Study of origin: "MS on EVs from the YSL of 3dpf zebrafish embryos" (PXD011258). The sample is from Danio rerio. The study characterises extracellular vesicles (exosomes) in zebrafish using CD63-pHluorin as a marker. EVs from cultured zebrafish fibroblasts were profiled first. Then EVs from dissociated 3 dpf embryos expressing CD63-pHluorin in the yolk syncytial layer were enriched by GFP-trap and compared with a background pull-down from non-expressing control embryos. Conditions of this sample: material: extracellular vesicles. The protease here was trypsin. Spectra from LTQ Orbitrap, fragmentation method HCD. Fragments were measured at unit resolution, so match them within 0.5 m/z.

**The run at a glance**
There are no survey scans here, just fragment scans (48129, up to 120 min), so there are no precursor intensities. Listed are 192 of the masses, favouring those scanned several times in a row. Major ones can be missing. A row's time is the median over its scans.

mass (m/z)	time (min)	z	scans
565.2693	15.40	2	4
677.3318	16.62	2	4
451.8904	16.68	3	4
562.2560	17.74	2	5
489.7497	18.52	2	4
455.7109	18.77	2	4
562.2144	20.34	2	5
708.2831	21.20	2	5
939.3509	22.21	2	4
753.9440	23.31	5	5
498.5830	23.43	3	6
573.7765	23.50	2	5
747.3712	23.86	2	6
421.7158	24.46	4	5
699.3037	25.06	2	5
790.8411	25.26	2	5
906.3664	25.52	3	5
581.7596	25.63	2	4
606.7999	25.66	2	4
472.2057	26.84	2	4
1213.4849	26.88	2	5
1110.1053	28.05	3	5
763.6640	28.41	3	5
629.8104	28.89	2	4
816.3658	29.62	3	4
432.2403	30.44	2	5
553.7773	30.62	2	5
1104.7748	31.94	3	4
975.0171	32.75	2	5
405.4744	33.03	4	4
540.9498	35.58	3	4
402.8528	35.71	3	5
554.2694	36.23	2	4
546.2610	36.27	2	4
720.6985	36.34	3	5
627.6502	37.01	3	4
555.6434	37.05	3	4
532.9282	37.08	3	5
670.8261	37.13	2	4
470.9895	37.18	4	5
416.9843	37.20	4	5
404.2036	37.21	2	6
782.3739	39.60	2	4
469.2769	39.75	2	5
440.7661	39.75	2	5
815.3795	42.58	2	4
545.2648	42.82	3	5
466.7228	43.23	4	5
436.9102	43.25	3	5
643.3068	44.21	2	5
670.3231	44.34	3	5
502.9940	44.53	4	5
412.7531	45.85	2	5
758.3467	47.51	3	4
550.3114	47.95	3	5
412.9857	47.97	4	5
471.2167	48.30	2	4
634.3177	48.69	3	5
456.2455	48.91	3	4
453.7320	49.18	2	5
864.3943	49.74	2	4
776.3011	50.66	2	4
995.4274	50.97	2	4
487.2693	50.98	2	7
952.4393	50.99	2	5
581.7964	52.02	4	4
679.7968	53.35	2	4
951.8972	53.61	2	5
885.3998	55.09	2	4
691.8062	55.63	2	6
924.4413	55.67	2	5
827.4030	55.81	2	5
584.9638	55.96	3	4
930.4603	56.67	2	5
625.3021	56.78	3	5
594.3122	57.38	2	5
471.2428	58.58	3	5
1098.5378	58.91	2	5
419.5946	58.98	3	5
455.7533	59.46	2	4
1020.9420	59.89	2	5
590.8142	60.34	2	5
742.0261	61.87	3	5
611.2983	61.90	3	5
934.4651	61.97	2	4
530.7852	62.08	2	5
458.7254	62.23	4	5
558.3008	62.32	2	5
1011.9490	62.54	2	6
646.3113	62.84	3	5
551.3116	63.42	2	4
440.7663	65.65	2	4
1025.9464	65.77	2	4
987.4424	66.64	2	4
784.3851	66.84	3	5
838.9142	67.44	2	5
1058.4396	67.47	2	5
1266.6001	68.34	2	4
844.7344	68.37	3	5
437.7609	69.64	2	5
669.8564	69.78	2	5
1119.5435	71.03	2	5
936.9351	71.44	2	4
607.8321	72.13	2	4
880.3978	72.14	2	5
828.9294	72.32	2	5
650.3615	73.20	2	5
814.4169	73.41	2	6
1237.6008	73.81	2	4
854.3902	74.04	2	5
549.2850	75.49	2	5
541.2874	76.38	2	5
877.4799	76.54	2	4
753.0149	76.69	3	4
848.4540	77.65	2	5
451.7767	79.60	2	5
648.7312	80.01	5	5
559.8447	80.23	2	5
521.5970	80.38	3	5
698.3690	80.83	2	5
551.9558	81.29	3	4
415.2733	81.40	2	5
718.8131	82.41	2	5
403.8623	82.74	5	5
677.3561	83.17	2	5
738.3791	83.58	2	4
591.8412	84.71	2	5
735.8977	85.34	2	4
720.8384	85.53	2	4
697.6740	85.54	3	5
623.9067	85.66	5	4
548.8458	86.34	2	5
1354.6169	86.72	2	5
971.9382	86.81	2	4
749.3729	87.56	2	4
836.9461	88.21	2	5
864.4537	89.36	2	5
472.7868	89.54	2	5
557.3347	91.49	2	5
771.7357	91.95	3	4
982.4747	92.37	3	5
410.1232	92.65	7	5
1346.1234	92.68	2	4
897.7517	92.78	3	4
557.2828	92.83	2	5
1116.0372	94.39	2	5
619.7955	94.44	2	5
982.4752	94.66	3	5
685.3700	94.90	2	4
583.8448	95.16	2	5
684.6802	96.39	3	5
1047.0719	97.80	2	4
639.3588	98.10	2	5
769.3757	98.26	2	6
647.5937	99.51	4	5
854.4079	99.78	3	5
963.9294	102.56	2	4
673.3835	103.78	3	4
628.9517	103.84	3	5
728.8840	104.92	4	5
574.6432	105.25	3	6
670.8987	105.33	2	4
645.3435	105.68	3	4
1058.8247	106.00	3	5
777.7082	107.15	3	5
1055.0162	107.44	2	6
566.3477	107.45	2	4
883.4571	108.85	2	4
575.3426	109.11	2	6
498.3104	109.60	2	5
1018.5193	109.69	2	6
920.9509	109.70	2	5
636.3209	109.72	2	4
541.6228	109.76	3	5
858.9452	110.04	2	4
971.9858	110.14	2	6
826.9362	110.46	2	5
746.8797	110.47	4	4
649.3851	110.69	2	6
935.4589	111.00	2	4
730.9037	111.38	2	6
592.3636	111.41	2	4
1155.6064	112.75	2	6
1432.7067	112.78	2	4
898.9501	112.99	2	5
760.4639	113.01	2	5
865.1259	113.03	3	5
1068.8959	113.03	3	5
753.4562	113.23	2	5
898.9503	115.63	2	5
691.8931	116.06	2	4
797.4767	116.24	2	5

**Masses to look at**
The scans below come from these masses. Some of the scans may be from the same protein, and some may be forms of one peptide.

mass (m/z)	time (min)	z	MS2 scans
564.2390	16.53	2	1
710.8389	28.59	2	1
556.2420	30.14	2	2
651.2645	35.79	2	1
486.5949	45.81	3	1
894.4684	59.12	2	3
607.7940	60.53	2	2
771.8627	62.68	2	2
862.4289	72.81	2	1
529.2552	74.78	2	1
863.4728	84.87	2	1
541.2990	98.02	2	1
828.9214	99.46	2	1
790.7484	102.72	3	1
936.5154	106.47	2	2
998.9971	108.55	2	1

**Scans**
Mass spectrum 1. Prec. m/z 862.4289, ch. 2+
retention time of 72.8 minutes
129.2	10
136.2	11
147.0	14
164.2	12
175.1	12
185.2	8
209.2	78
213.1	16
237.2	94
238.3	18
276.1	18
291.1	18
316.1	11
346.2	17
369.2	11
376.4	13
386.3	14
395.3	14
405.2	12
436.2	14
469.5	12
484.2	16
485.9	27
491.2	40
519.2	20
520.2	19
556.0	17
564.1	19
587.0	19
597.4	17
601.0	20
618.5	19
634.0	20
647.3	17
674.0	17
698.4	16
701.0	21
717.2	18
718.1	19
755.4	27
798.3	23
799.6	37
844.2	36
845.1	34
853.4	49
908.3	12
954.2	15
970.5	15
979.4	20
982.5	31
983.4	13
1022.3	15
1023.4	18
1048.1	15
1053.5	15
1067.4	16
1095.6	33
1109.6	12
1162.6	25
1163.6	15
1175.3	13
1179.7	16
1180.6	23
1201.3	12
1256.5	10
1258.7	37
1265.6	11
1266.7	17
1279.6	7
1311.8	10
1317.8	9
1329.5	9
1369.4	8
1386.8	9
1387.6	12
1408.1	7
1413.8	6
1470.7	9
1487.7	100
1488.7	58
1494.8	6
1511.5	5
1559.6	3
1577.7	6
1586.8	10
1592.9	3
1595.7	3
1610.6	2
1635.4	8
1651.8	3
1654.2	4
First choice: HVTQYINLC(cam)AETFK (confidence 0.99)
From: Apolipoprotein B-100 (apoba, A0A8N7T7N7)
Fragment annotation: y12 at 1487.7, b2 at 237.2, a2 at 209.2, y12 isotope at 1488.7, precursor-H2O 2+ at 853.4, y10 at 1258.7, y9 at 1095.6, y8 at 982.5, y6 at 755.4, b10 2+ at 601.0, y2-H2O at 276.1, y3 at 395.3, y1 at 147.0, y8 isotope at 983.4, immonium Y at 136.2, y1-H2O at 129.2, y13 at 1586.8, b11 at 1329.5, y11 at 1386.8, b12-NH3 at 1413.8, b13 at 1577.7, b13-H2O at 1559.6

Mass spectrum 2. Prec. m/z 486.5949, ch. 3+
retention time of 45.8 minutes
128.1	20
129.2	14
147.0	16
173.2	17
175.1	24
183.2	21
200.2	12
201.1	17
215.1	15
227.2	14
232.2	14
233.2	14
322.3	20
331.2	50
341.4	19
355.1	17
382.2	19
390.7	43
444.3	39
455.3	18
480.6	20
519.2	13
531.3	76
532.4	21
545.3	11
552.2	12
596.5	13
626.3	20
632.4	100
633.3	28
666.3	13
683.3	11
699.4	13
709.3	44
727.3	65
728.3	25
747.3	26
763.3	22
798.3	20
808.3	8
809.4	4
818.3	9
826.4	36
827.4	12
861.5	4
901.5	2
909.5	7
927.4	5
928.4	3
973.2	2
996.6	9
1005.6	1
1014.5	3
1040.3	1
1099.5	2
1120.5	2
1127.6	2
First choice: RPGEEGTVTSLVGR (confidence 0.99)
From: Mitochondrial import receptor subunit TOM40 homolog isoform X1 (tomm40, A0A8M6Z1R1)
Fragment annotation: y6 at 632.4, y5 at 531.3, b7 at 727.3, y3 at 331.2, b7-H2O at 709.3, y4 at 444.3, b8 at 826.4, y6 isotope at 633.3, b7 isotope at 728.3, y1 at 175.1, y5 isotope at 532.4, precursor-H2O 3+ at 480.6, b6 at 626.3, b2 2+ at 128.1, b9-H2O 2+ at 455.3, b7-H2O 2+ at 355.1, y2-NH3 at 215.1, y2 at 232.2, b5-NH3 at 552.2, b8 isotope at 827.4, b9-H2O at 909.5, b9 at 927.4, b10 at 1014.5, b9 isotope at 928.4, b11 at 1127.6

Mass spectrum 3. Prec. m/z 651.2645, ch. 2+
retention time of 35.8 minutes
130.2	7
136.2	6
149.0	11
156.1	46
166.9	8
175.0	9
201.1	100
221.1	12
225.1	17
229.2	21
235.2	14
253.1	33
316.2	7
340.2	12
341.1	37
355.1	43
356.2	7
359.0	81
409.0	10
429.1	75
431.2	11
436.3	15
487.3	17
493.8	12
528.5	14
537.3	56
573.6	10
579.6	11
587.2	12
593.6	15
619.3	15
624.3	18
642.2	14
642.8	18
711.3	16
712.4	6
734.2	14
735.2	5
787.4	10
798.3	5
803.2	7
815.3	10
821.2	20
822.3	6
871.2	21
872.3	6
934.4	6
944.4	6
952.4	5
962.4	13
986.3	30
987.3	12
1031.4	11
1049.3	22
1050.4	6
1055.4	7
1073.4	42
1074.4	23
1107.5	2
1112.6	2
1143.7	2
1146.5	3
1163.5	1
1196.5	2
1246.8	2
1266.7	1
First choice: DLSDC(cam)SHFSPH (confidence 0.99)
From: Apolipoprotein B-100 (apoba, A0A8N7T7N7)
Fragment annotation: a2 at 201.1, y9 2+ at 537.3, y1 at 156.1, y9 at 1073.4, y2 at 253.1, y8 at 986.3, y9 isotope at 1074.4, b9 at 1049.3, b2 at 229.2, y7 at 871.2, y5 at 624.3, y4 at 487.3, y6 at 711.3, y7 2+ at 436.3, y2-H2O at 235.2, precursor-H2O 2+ at 642.2, b8 at 962.4, y8 isotope at 987.3, y8 2+ at 493.8, y3 at 340.2, b9-H2O at 1031.4, b4 at 431.2, b7 at 815.3, b3 at 316.2, y9-H2O at 1055.4, b9 isotope at 1050.4, y7 isotope at 872.3, b8-H2O at 944.4, y6 isotope at 712.4, a8 at 934.4, b7-NH3 at 798.3, b10 at 1146.5

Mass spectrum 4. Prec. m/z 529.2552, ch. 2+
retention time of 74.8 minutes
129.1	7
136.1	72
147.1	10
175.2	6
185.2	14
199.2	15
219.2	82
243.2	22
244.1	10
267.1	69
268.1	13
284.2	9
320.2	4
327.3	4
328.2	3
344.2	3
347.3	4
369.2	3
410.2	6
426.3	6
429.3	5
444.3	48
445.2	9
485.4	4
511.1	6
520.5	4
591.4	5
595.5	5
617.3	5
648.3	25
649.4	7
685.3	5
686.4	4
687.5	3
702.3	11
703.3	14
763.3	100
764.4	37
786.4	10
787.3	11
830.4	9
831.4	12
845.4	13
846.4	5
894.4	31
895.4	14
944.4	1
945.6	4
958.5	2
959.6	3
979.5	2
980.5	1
First choice: YMDGFPSLK (confidence 0.99)
From: Apolipoprotein B-100 (apoba, A0A8N7T7N7)
Fragment annotation: y7 at 763.3, a2 at 267.1, y4 at 444.3, y7 isotope at 764.4, y8 at 894.4, y6 at 648.3, y2-NH3 at 243.2, y8 isotope at 895.4, y1 at 147.1, y4 isotope at 445.2, y6 isotope at 649.4, y1-H2O at 129.1, b3 at 410.2, y4-H2O at 426.3, y5 at 591.4, y3 at 347.3

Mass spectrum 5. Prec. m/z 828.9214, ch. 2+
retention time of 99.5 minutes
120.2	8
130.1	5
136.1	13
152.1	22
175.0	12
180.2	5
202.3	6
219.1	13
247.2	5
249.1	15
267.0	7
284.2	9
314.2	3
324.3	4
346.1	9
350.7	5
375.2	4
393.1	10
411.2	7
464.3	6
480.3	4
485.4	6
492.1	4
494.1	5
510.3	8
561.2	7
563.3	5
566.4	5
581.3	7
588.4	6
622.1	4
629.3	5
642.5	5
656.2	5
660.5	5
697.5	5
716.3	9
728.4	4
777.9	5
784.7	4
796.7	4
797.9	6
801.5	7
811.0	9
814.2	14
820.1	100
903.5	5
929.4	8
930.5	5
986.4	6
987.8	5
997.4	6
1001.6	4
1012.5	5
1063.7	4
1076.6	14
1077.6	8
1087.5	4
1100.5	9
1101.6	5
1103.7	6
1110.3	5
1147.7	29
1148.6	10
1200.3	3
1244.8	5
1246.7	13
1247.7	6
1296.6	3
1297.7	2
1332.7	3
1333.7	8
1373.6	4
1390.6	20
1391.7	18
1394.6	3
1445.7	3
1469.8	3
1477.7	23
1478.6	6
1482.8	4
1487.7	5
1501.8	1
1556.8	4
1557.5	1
First choice: (ac)-HSGSVAFDEIVNIAR (confidence 0.90)
From: Large ribosomal subunit protein uL11 (rpl12, Q7ZUG1)
Fragment annotation: precursor-H2O 2+ at 820.1, y10 at 1147.7, y14 at 1477.7, a1 at 152.1, y13 at 1390.6, y13 isotope at 1391.7, b2-H2O at 249.1, y9 at 1076.6, y11 at 1246.7, y1 at 175.0, y10 isotope at 1148.6, b4-H2O at 393.1, immonium F at 120.2, y8 at 929.4, y12 at 1333.7, y9 isotope at 1077.6, b5 at 510.3, b6 at 581.3, b2 at 267.0, b4 at 411.2, y11 isotope at 1247.7, y14 isotope at 1478.6, b6-H2O at 563.3, y8 isotope at 930.5, b1 at 180.2, y13-NH3 at 1373.6, b5-H2O at 492.1, b3 at 324.3, b14 at 1482.8, b7 at 728.4, b13-NH3 at 1394.6

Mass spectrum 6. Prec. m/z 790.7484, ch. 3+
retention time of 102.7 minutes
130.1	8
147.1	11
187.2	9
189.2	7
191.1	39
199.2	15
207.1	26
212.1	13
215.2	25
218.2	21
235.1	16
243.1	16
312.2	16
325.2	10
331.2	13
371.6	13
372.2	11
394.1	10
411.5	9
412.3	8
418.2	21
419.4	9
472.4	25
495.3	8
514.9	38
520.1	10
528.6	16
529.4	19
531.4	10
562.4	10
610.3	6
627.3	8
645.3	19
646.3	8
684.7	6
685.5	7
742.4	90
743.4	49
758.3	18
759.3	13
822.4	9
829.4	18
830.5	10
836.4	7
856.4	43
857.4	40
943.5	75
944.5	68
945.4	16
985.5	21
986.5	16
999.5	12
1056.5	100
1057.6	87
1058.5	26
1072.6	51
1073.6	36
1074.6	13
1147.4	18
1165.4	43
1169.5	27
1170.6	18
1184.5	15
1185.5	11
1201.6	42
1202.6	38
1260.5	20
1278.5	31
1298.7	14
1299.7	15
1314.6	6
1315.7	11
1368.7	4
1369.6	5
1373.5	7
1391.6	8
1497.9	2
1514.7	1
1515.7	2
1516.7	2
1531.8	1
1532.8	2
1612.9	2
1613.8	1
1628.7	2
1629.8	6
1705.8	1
First choice: SFVSSHIANILESENPNLSIAK (confidence 0.99)
From: Apolipoprotein B-100 (apoba, A0A8N7T7N7)
Fragment annotation: b10 at 1056.5, y7 at 742.4, b9 at 943.5, y10 at 1072.6, y7 isotope at 743.4, y8 at 856.4, y11 at 1201.6, y11 isotope at 1202.6, y10 isotope at 1073.6, b11 at 1169.5, a2 at 207.1, b9 2+ at 472.4, y4 at 418.2, y9 at 985.5, y2 at 218.2, y6 or b6 at 645.3, b11 isotope at 1170.6, b7 at 758.3, b8 at 829.4, b2 at 235.1, y9 isotope at 986.5, b12 isotope at 1299.7, y11-NH3 at 1184.5, b12 at 1298.7, y3 at 331.2, y11-NH3 isotope at 1185.5, y1 at 147.1, y5 at 531.4, b8 isotope at 830.5, y6-H2O or b6-H2O at 627.3, y1-NH3 at 130.1, y12 at 1314.6, b13-NH3 at 1368.7, b15 at 1628.7, y15 at 1612.9, b14 at 1514.7, y15 isotope at 1613.8

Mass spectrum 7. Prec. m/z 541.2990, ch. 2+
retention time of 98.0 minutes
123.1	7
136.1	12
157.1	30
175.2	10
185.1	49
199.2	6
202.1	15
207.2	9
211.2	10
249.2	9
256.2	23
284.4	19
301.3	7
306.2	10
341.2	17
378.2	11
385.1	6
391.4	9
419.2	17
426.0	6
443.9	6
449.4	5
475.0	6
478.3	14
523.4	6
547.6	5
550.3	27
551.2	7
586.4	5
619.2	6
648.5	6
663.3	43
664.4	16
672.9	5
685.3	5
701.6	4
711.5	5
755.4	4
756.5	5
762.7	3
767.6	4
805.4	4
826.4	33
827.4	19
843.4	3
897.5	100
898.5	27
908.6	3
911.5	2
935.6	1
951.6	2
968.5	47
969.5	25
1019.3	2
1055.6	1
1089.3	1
First choice: IAAYLMLMR (confidence 0.99)
From: Apolipoprotein B-100 (apoba, A0A8N7T7N7)
Fragment annotation: y7 at 897.5, b2 at 185.1, y8 at 968.5, y5 at 663.3, y6 at 826.4, a2 or y1-H2O at 157.1, y4 at 550.3, y7 isotope at 898.5, y8 isotope at 969.5, b3 at 256.2, y6 isotope at 827.4, y3 or b4 at 419.2, y5 isotope at 664.4, immonium Y at 136.1, y2 at 306.2, y1 at 175.2, y4 isotope at 551.2, y7 2+ at 449.4, y8-NH3 at 951.6

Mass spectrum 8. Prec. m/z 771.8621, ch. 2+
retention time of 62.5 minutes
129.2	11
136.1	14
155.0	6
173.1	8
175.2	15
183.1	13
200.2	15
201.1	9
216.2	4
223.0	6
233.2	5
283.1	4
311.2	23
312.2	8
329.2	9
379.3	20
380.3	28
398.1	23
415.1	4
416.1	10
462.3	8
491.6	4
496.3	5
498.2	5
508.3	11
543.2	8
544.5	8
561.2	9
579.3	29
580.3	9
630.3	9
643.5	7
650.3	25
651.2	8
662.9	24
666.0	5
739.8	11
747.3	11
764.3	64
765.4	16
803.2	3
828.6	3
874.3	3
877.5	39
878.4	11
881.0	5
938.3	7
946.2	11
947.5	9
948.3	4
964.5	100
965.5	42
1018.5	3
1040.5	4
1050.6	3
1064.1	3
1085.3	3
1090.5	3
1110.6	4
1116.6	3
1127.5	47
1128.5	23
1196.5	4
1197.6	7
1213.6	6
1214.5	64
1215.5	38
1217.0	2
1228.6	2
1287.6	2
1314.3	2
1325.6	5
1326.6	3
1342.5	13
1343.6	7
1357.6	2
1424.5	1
First choice: EAQSYSLNAAEGFR (confidence 0.99)
From: Glutamate receptor (si:ch211-251b21.1, B8JLR6)
Fragment annotation: y9 at 964.5, y11 at 1214.5, y7 at 764.3, y10 at 1127.5, y9 isotope at 965.5, y8 at 877.5, y11 isotope at 1215.5, y5 or b5 at 579.3, y6 at 650.3, y12-H2O 2+ at 662.9, y10 isotope at 1128.5, b4-H2O at 398.1, b3-H2O at 311.2, y3 at 379.3, y7 isotope at 765.4, y1 at 175.2, immonium Y at 136.1, b2-H2O at 183.1, y12 at 1342.5, y8 isotope at 878.4, y4 at 508.3, y7-NH3 at 747.3, b4 at 416.1, b3 at 329.2, b2 at 201.1, y9-NH3 or b9-NH3 at 947.5, b5-H2O at 561.2, y6 isotope at 651.2, a2 at 173.1, y11-NH3 at 1197.6, y12 isotope at 1343.6, y12-NH3 at 1325.6, y10-NH3 at 1110.6, y11-H2O at 1196.5, y12-NH3 isotope at 1326.6, b10-NH3 at 1018.5

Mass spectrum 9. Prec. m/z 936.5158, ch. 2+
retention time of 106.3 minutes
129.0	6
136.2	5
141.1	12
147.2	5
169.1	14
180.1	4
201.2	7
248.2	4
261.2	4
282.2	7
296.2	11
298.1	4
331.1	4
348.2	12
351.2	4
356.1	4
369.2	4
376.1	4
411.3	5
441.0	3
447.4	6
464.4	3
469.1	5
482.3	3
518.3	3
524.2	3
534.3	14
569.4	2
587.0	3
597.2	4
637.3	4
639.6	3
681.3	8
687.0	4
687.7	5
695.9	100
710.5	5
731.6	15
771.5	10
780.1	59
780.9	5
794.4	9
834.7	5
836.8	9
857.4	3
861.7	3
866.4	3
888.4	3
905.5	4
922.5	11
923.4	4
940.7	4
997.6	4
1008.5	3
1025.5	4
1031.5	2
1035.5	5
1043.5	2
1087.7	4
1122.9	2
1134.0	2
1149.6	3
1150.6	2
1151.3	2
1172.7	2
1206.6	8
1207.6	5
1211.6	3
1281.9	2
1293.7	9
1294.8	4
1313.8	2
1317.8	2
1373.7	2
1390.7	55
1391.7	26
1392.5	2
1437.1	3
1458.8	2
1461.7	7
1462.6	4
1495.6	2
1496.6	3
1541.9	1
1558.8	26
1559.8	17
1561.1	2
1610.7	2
First choice: LSIPAPSGNIQLFSVSNK (confidence 0.99)
From: Apolipoprotein B-100 (apoba, A0A8N7T7N7)
Fragment annotation: y13 2+ at 695.9, y15 2+ at 780.1, y13 at 1390.7, y13 isotope at 1391.7, y15 at 1558.8, y15 isotope at 1559.8, y14 2+ at 731.6, y5 at 534.3, y3 at 348.2, b3-H2O at 296.2, y8 at 922.5, y7 at 794.4, y16 2+ at 836.8, y12 at 1293.7, y11 at 1206.6, y6 at 681.3, b2 at 201.2, y14 at 1461.7, y4 at 447.4, y1-H2O at 129.0, y11 isotope at 1207.6, y1 at 147.2, y9 at 1035.5, b4 at 411.3, y8-NH3 at 905.5, y14 isotope at 1462.6, y2 at 261.2, y12 isotope at 1294.8, y8 isotope at 923.4, y3-NH3 at 331.1, y9 2+ at 518.3, b5 at 482.3, y10 at 1149.6, b5-H2O at 464.4, y13-NH3 at 1373.7, y10 isotope at 1150.6

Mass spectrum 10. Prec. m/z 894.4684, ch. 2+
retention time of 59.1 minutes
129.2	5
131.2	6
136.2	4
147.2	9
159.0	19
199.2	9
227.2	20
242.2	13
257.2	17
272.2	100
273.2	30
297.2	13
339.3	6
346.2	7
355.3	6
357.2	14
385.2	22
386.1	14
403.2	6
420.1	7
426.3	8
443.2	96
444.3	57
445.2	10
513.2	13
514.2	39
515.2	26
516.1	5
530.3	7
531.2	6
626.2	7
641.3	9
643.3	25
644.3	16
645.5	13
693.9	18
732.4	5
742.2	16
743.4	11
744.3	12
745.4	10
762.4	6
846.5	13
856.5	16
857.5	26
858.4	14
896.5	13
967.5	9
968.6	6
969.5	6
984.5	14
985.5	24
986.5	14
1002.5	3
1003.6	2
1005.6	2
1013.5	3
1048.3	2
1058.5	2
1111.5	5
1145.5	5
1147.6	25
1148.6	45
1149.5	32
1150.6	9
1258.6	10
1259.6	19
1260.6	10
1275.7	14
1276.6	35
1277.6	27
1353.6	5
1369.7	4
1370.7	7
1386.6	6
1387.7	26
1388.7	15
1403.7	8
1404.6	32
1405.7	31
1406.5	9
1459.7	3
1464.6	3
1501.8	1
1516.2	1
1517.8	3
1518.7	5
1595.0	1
First choice: SALIQQYQNVEAPAQK (confidence 0.99)
From: Apolipoprotein B-100 (apoba, A0A8N7T7N7)
Fragment annotation: b3 at 272.2, y4 at 443.2, y5 at 514.2, y10 at 1147.6, y6 at 643.3, b4 at 385.2, b2 at 159.0, y2-H2O at 257.2, y8 at 856.5, y11 at 1275.7, y9 at 984.5, a4 at 357.2, b5 at 513.2, y11-NH3 at 1258.6, b6 at 641.3, y1 at 147.2, y9-NH3 at 967.5, y12 at 1403.7, y4-NH3 at 426.3, y3 at 346.2, y6-NH3 at 626.2, y9-NH3 isotope at 968.6, y12-NH3 at 1386.6, a2 at 131.2, b10 at 1145.5, y1-H2O at 129.2, immonium Y at 136.2

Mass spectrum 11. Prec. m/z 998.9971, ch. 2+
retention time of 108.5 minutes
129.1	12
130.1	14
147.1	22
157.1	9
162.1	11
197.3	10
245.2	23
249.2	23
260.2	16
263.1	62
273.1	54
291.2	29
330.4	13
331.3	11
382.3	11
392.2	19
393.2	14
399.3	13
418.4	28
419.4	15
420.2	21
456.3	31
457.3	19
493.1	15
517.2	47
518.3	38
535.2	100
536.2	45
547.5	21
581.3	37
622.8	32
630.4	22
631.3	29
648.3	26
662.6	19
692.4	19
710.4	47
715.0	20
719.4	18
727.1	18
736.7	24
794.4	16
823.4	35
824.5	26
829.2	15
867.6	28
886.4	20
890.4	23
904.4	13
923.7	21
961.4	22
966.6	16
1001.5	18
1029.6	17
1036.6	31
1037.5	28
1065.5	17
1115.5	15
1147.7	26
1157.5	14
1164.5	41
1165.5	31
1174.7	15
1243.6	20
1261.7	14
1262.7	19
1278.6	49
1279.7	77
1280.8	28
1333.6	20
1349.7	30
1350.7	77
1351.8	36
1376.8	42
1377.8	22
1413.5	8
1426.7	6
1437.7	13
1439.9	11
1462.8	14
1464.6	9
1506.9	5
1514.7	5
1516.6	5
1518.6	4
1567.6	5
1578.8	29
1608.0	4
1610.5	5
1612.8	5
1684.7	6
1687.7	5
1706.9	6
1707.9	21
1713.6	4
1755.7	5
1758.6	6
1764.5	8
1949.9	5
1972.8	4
First choice: (ac)-TFEDLANQNVIEYGTIK (confidence 0.30)
From: Glutamate receptor (si:ch211-251b21.1, B8JLR6), if the peptide is right
Fragment annotation: b4 at 535.2, a2 at 263.1, b2-H2O at 273.1, y11 at 1278.6, b4-H2O at 517.2, y6 at 710.4, b4 isotope at 536.2, y10 at 1164.5, y5 at 581.3, y7 at 823.4, y10 isotope at 1165.5, y9 at 1036.6, y12 at 1349.7, b2 at 291.2, y4 at 418.4, b5 at 648.3, y10-NH3 at 1147.7, b8 at 961.4, b5-H2O at 630.4, y1 at 147.1, b3 at 420.2, a3 at 392.2, y6-H2O at 692.4, b6 at 719.4, y2 at 260.2, b10 at 1174.7, b10-NH3 at 1157.5, y11-NH3 at 1261.7, y1-NH3 at 130.1, y13 at 1462.8, y1-H2O at 129.1, y15 at 1706.9

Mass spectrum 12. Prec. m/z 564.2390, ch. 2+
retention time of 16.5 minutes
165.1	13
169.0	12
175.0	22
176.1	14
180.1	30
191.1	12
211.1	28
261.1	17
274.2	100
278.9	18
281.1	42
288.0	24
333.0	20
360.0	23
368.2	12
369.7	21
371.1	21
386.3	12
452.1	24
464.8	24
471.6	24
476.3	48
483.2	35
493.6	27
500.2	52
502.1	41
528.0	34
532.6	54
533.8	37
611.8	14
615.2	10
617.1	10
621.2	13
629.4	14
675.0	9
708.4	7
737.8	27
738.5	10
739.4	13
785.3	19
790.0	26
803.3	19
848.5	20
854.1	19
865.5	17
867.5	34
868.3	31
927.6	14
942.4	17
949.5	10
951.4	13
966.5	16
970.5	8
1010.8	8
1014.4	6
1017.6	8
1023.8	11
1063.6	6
First choice: LM(ox)EM(ox)DSDVR (confidence 0.99)
From: Apolipoprotein B-100 (apoba, A0A8N7T7N7)
Fragment annotation: y2 at 274.2, y4 at 476.3, y7 at 867.5, y1 at 175.0, y6 2+ at 369.7, b7 at 854.1, b2 at 261.1, b6 at 739.4, y6 at 738.5, y8 at 1014.4

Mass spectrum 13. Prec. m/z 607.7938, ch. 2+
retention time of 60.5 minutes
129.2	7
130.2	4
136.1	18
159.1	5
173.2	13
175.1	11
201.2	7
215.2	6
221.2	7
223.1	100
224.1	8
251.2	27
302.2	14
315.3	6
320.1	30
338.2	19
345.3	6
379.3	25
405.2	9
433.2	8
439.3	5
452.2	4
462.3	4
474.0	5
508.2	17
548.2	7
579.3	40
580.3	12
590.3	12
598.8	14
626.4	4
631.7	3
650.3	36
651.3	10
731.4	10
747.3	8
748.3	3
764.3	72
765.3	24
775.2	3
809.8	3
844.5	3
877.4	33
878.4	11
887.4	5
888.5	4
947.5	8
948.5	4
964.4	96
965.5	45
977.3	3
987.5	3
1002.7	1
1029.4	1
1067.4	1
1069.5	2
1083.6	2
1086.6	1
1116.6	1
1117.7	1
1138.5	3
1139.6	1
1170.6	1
Compared with scan 8, the neutral mass is about 328.14 Da lighter. Recurring here: that scan's y1, y3, y4, y6, y7, y8 and y9.
First choice: SYSLNAAEGFR (confidence 0.99)
From: Glutamate receptor (si:ch211-251b21.1, B8JLR6)
Fragment annotation: a2 at 223.1, y9 at 964.4, y7 at 764.3, y9 isotope at 965.5, y5 at 579.3, y6 at 650.3, y8 at 877.4, b3-H2O at 320.1, b2 at 251.2, y3 at 379.3, y7 isotope at 765.3, b3 at 338.2, immonium Y at 136.1, y4 at 508.2, precursor-H2O 2+ at 598.8, y5 isotope at 580.3, y8 isotope at 878.4, y1 at 175.1, y6 isotope at 651.3, y7-NH3 at 747.3, y9-NH3 at 947.5, b4-H2O at 433.2, b5-NH3 at 548.2, y8 2+ at 439.3, y9-NH3 isotope at 948.5, y7-NH3 isotope at 748.3

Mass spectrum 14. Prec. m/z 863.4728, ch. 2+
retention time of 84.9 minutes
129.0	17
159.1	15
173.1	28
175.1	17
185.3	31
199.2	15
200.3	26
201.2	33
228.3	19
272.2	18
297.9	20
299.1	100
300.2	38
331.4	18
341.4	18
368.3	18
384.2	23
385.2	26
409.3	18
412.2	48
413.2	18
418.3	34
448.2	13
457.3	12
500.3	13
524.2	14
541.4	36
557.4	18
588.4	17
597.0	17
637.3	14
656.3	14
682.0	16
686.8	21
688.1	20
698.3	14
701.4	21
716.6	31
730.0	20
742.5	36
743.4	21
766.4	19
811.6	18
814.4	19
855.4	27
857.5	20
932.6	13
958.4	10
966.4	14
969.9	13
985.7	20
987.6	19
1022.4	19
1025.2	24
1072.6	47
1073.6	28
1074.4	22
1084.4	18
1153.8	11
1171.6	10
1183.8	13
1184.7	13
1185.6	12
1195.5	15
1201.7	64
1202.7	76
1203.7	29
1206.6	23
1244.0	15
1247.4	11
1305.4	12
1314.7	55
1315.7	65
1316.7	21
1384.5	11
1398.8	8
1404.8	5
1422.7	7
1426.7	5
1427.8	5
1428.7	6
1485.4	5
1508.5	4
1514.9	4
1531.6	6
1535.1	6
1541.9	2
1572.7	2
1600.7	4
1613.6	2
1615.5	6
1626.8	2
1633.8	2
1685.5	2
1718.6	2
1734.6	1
Relative to scan 6, the neutral mass is about 644.29 Da lighter. Shared peaks include scan 6's y4, y7, y10, y11 and y12. Shifted by that mass: that scan's b8 to 185.3 (b2 here), b9 to 299.1 (b3 here), b10 to 412.2 (b4 here).
First choice: IANILESENPNLSIAK (confidence 0.99)
From: Apolipoprotein B-100 (apoba, A0A8N7T7N7)
Fragment annotation: b3 at 299.1, y11 at 1201.7, y12 at 1314.7, b4 at 412.2, y10 at 1072.6, y7 at 742.5, y4 at 418.3, b2 at 185.3, y10 isotope at 1073.6, a4 at 384.2, y7 isotope at 743.4, b4 isotope at 413.2, b11 at 1195.5, b6-NH3 at 637.3, y13 at 1427.8, y14 at 1541.9

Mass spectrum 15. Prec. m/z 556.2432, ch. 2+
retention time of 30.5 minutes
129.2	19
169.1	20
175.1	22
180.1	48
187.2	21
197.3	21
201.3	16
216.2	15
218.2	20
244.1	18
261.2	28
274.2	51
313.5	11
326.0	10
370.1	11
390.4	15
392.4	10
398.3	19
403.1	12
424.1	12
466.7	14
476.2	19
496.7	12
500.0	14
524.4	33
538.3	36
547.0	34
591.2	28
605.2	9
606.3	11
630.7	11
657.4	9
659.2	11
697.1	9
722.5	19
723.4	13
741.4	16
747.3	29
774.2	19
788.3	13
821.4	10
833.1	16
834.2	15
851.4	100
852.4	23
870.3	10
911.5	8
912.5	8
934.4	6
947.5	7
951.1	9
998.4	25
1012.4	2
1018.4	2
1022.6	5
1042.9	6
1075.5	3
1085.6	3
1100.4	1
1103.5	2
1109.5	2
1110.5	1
Relative to scan 12, this peptide measures about 15.99 Da lighter. Recurring here: that scan's b2, y1, y2 and y4. Shifted by that mass: that scan's y6 to 722.5, y7 to 851.4, y8 to 998.4.
First choice: LM(ox)EMDSDVR (confidence 0.99)
From: Apolipoprotein B-100 (apoba, A0A8N7T7N7)
Fragment annotation: y7 at 851.4, y2 at 274.2, precursor-H2O 2+ at 547.0, y5 at 591.2, b2 at 261.2, y8 at 998.4, y7 isotope at 852.4, y1 at 175.1, y4 at 476.2, y6 at 722.5, y8 2+ at 500.0

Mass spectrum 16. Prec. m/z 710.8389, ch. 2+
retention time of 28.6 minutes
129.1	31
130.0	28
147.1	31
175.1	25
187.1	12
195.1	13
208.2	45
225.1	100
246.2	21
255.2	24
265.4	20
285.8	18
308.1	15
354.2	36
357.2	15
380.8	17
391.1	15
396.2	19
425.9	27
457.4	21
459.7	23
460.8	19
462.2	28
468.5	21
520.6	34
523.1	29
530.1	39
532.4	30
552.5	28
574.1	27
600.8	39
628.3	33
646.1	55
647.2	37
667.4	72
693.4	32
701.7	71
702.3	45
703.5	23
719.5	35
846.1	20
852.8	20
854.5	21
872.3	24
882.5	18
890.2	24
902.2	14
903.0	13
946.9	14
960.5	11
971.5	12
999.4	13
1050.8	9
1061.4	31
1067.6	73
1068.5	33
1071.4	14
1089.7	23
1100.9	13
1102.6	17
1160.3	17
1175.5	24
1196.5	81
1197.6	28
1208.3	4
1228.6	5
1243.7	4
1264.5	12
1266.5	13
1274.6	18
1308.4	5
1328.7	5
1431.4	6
First choice: SHEGQYGISSEVK (confidence 0.99)
From: Apolipoprotein B-100 (apoba, A0A8N7T7N7)
Fragment annotation: b2 at 225.1, y11 at 1196.5, y10 at 1067.6, y12 2+ at 667.4, precursor-H2O 2+ at 701.7, b3 at 354.2, y7 at 719.5, y10 isotope at 1068.5, y1 at 147.1, y1-H2O at 129.1, y5-NH3 at 532.4, y11 isotope at 1197.6, y4 at 462.2, b8 at 872.3, b11 at 1175.5, b8-H2O at 854.5, y2 at 246.2, y8 at 882.5, b12 at 1274.6, y3-H2O at 357.2

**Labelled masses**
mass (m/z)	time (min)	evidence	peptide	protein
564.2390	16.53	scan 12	LM(ox)EM(ox)DSDVR	apoba
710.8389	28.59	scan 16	SHEGQYGISSEVK	apoba
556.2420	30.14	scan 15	LM(ox)EMDSDVR	apoba
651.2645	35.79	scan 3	DLSDC(cam)SHFSPH	apoba
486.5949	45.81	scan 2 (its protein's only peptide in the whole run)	RPGEEGTVTSLVGR	tomm40 (rests on one peptide)
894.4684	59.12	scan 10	SALIQQYQNVEAPAQK	apoba
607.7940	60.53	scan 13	SYSLNAAEGFR	si:ch211-251b21.1
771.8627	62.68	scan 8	EAQSYSLNAAEGFR	si:ch211-251b21.1
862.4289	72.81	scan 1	HVTQYINLC(cam)AETFK	apoba
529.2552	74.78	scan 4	YMDGFPSLK	apoba
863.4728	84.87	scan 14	IANILESENPNLSIAK	apoba
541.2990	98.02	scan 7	IAAYLMLMR	apoba
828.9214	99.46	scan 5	(ac)-HSGSVAFDEIVNIAR	rpl12
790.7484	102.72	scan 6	SFVSSHIANILESENPNLSIAK	apoba
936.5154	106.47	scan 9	LSIPAPSGNIQLFSVSNK	apoba
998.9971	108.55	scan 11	(ac)-TFEDLANQNVIEYGTIK (only a guess)	si:ch211-251b21.1, if the peptide is right

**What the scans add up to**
- Scans 1, 3, 4, 6, 7, 9, 10, 12, 14, 15 and 16: 10 peptides of Apolipoprotein B-100 (apoba, A0A8N7T7N7). These scans cover residues 196-206, 259-271, 486-494, 520-544, 546-554, 576-597, 773-786 and 901-918 of its 4416 residues.
- Scans 8 and 13: 2 peptides of Glutamate receptor (si:ch211-251b21.1, B8JLR6). These scans cover residues 288-301 of its 458 residues. Scan 11 may belong here too.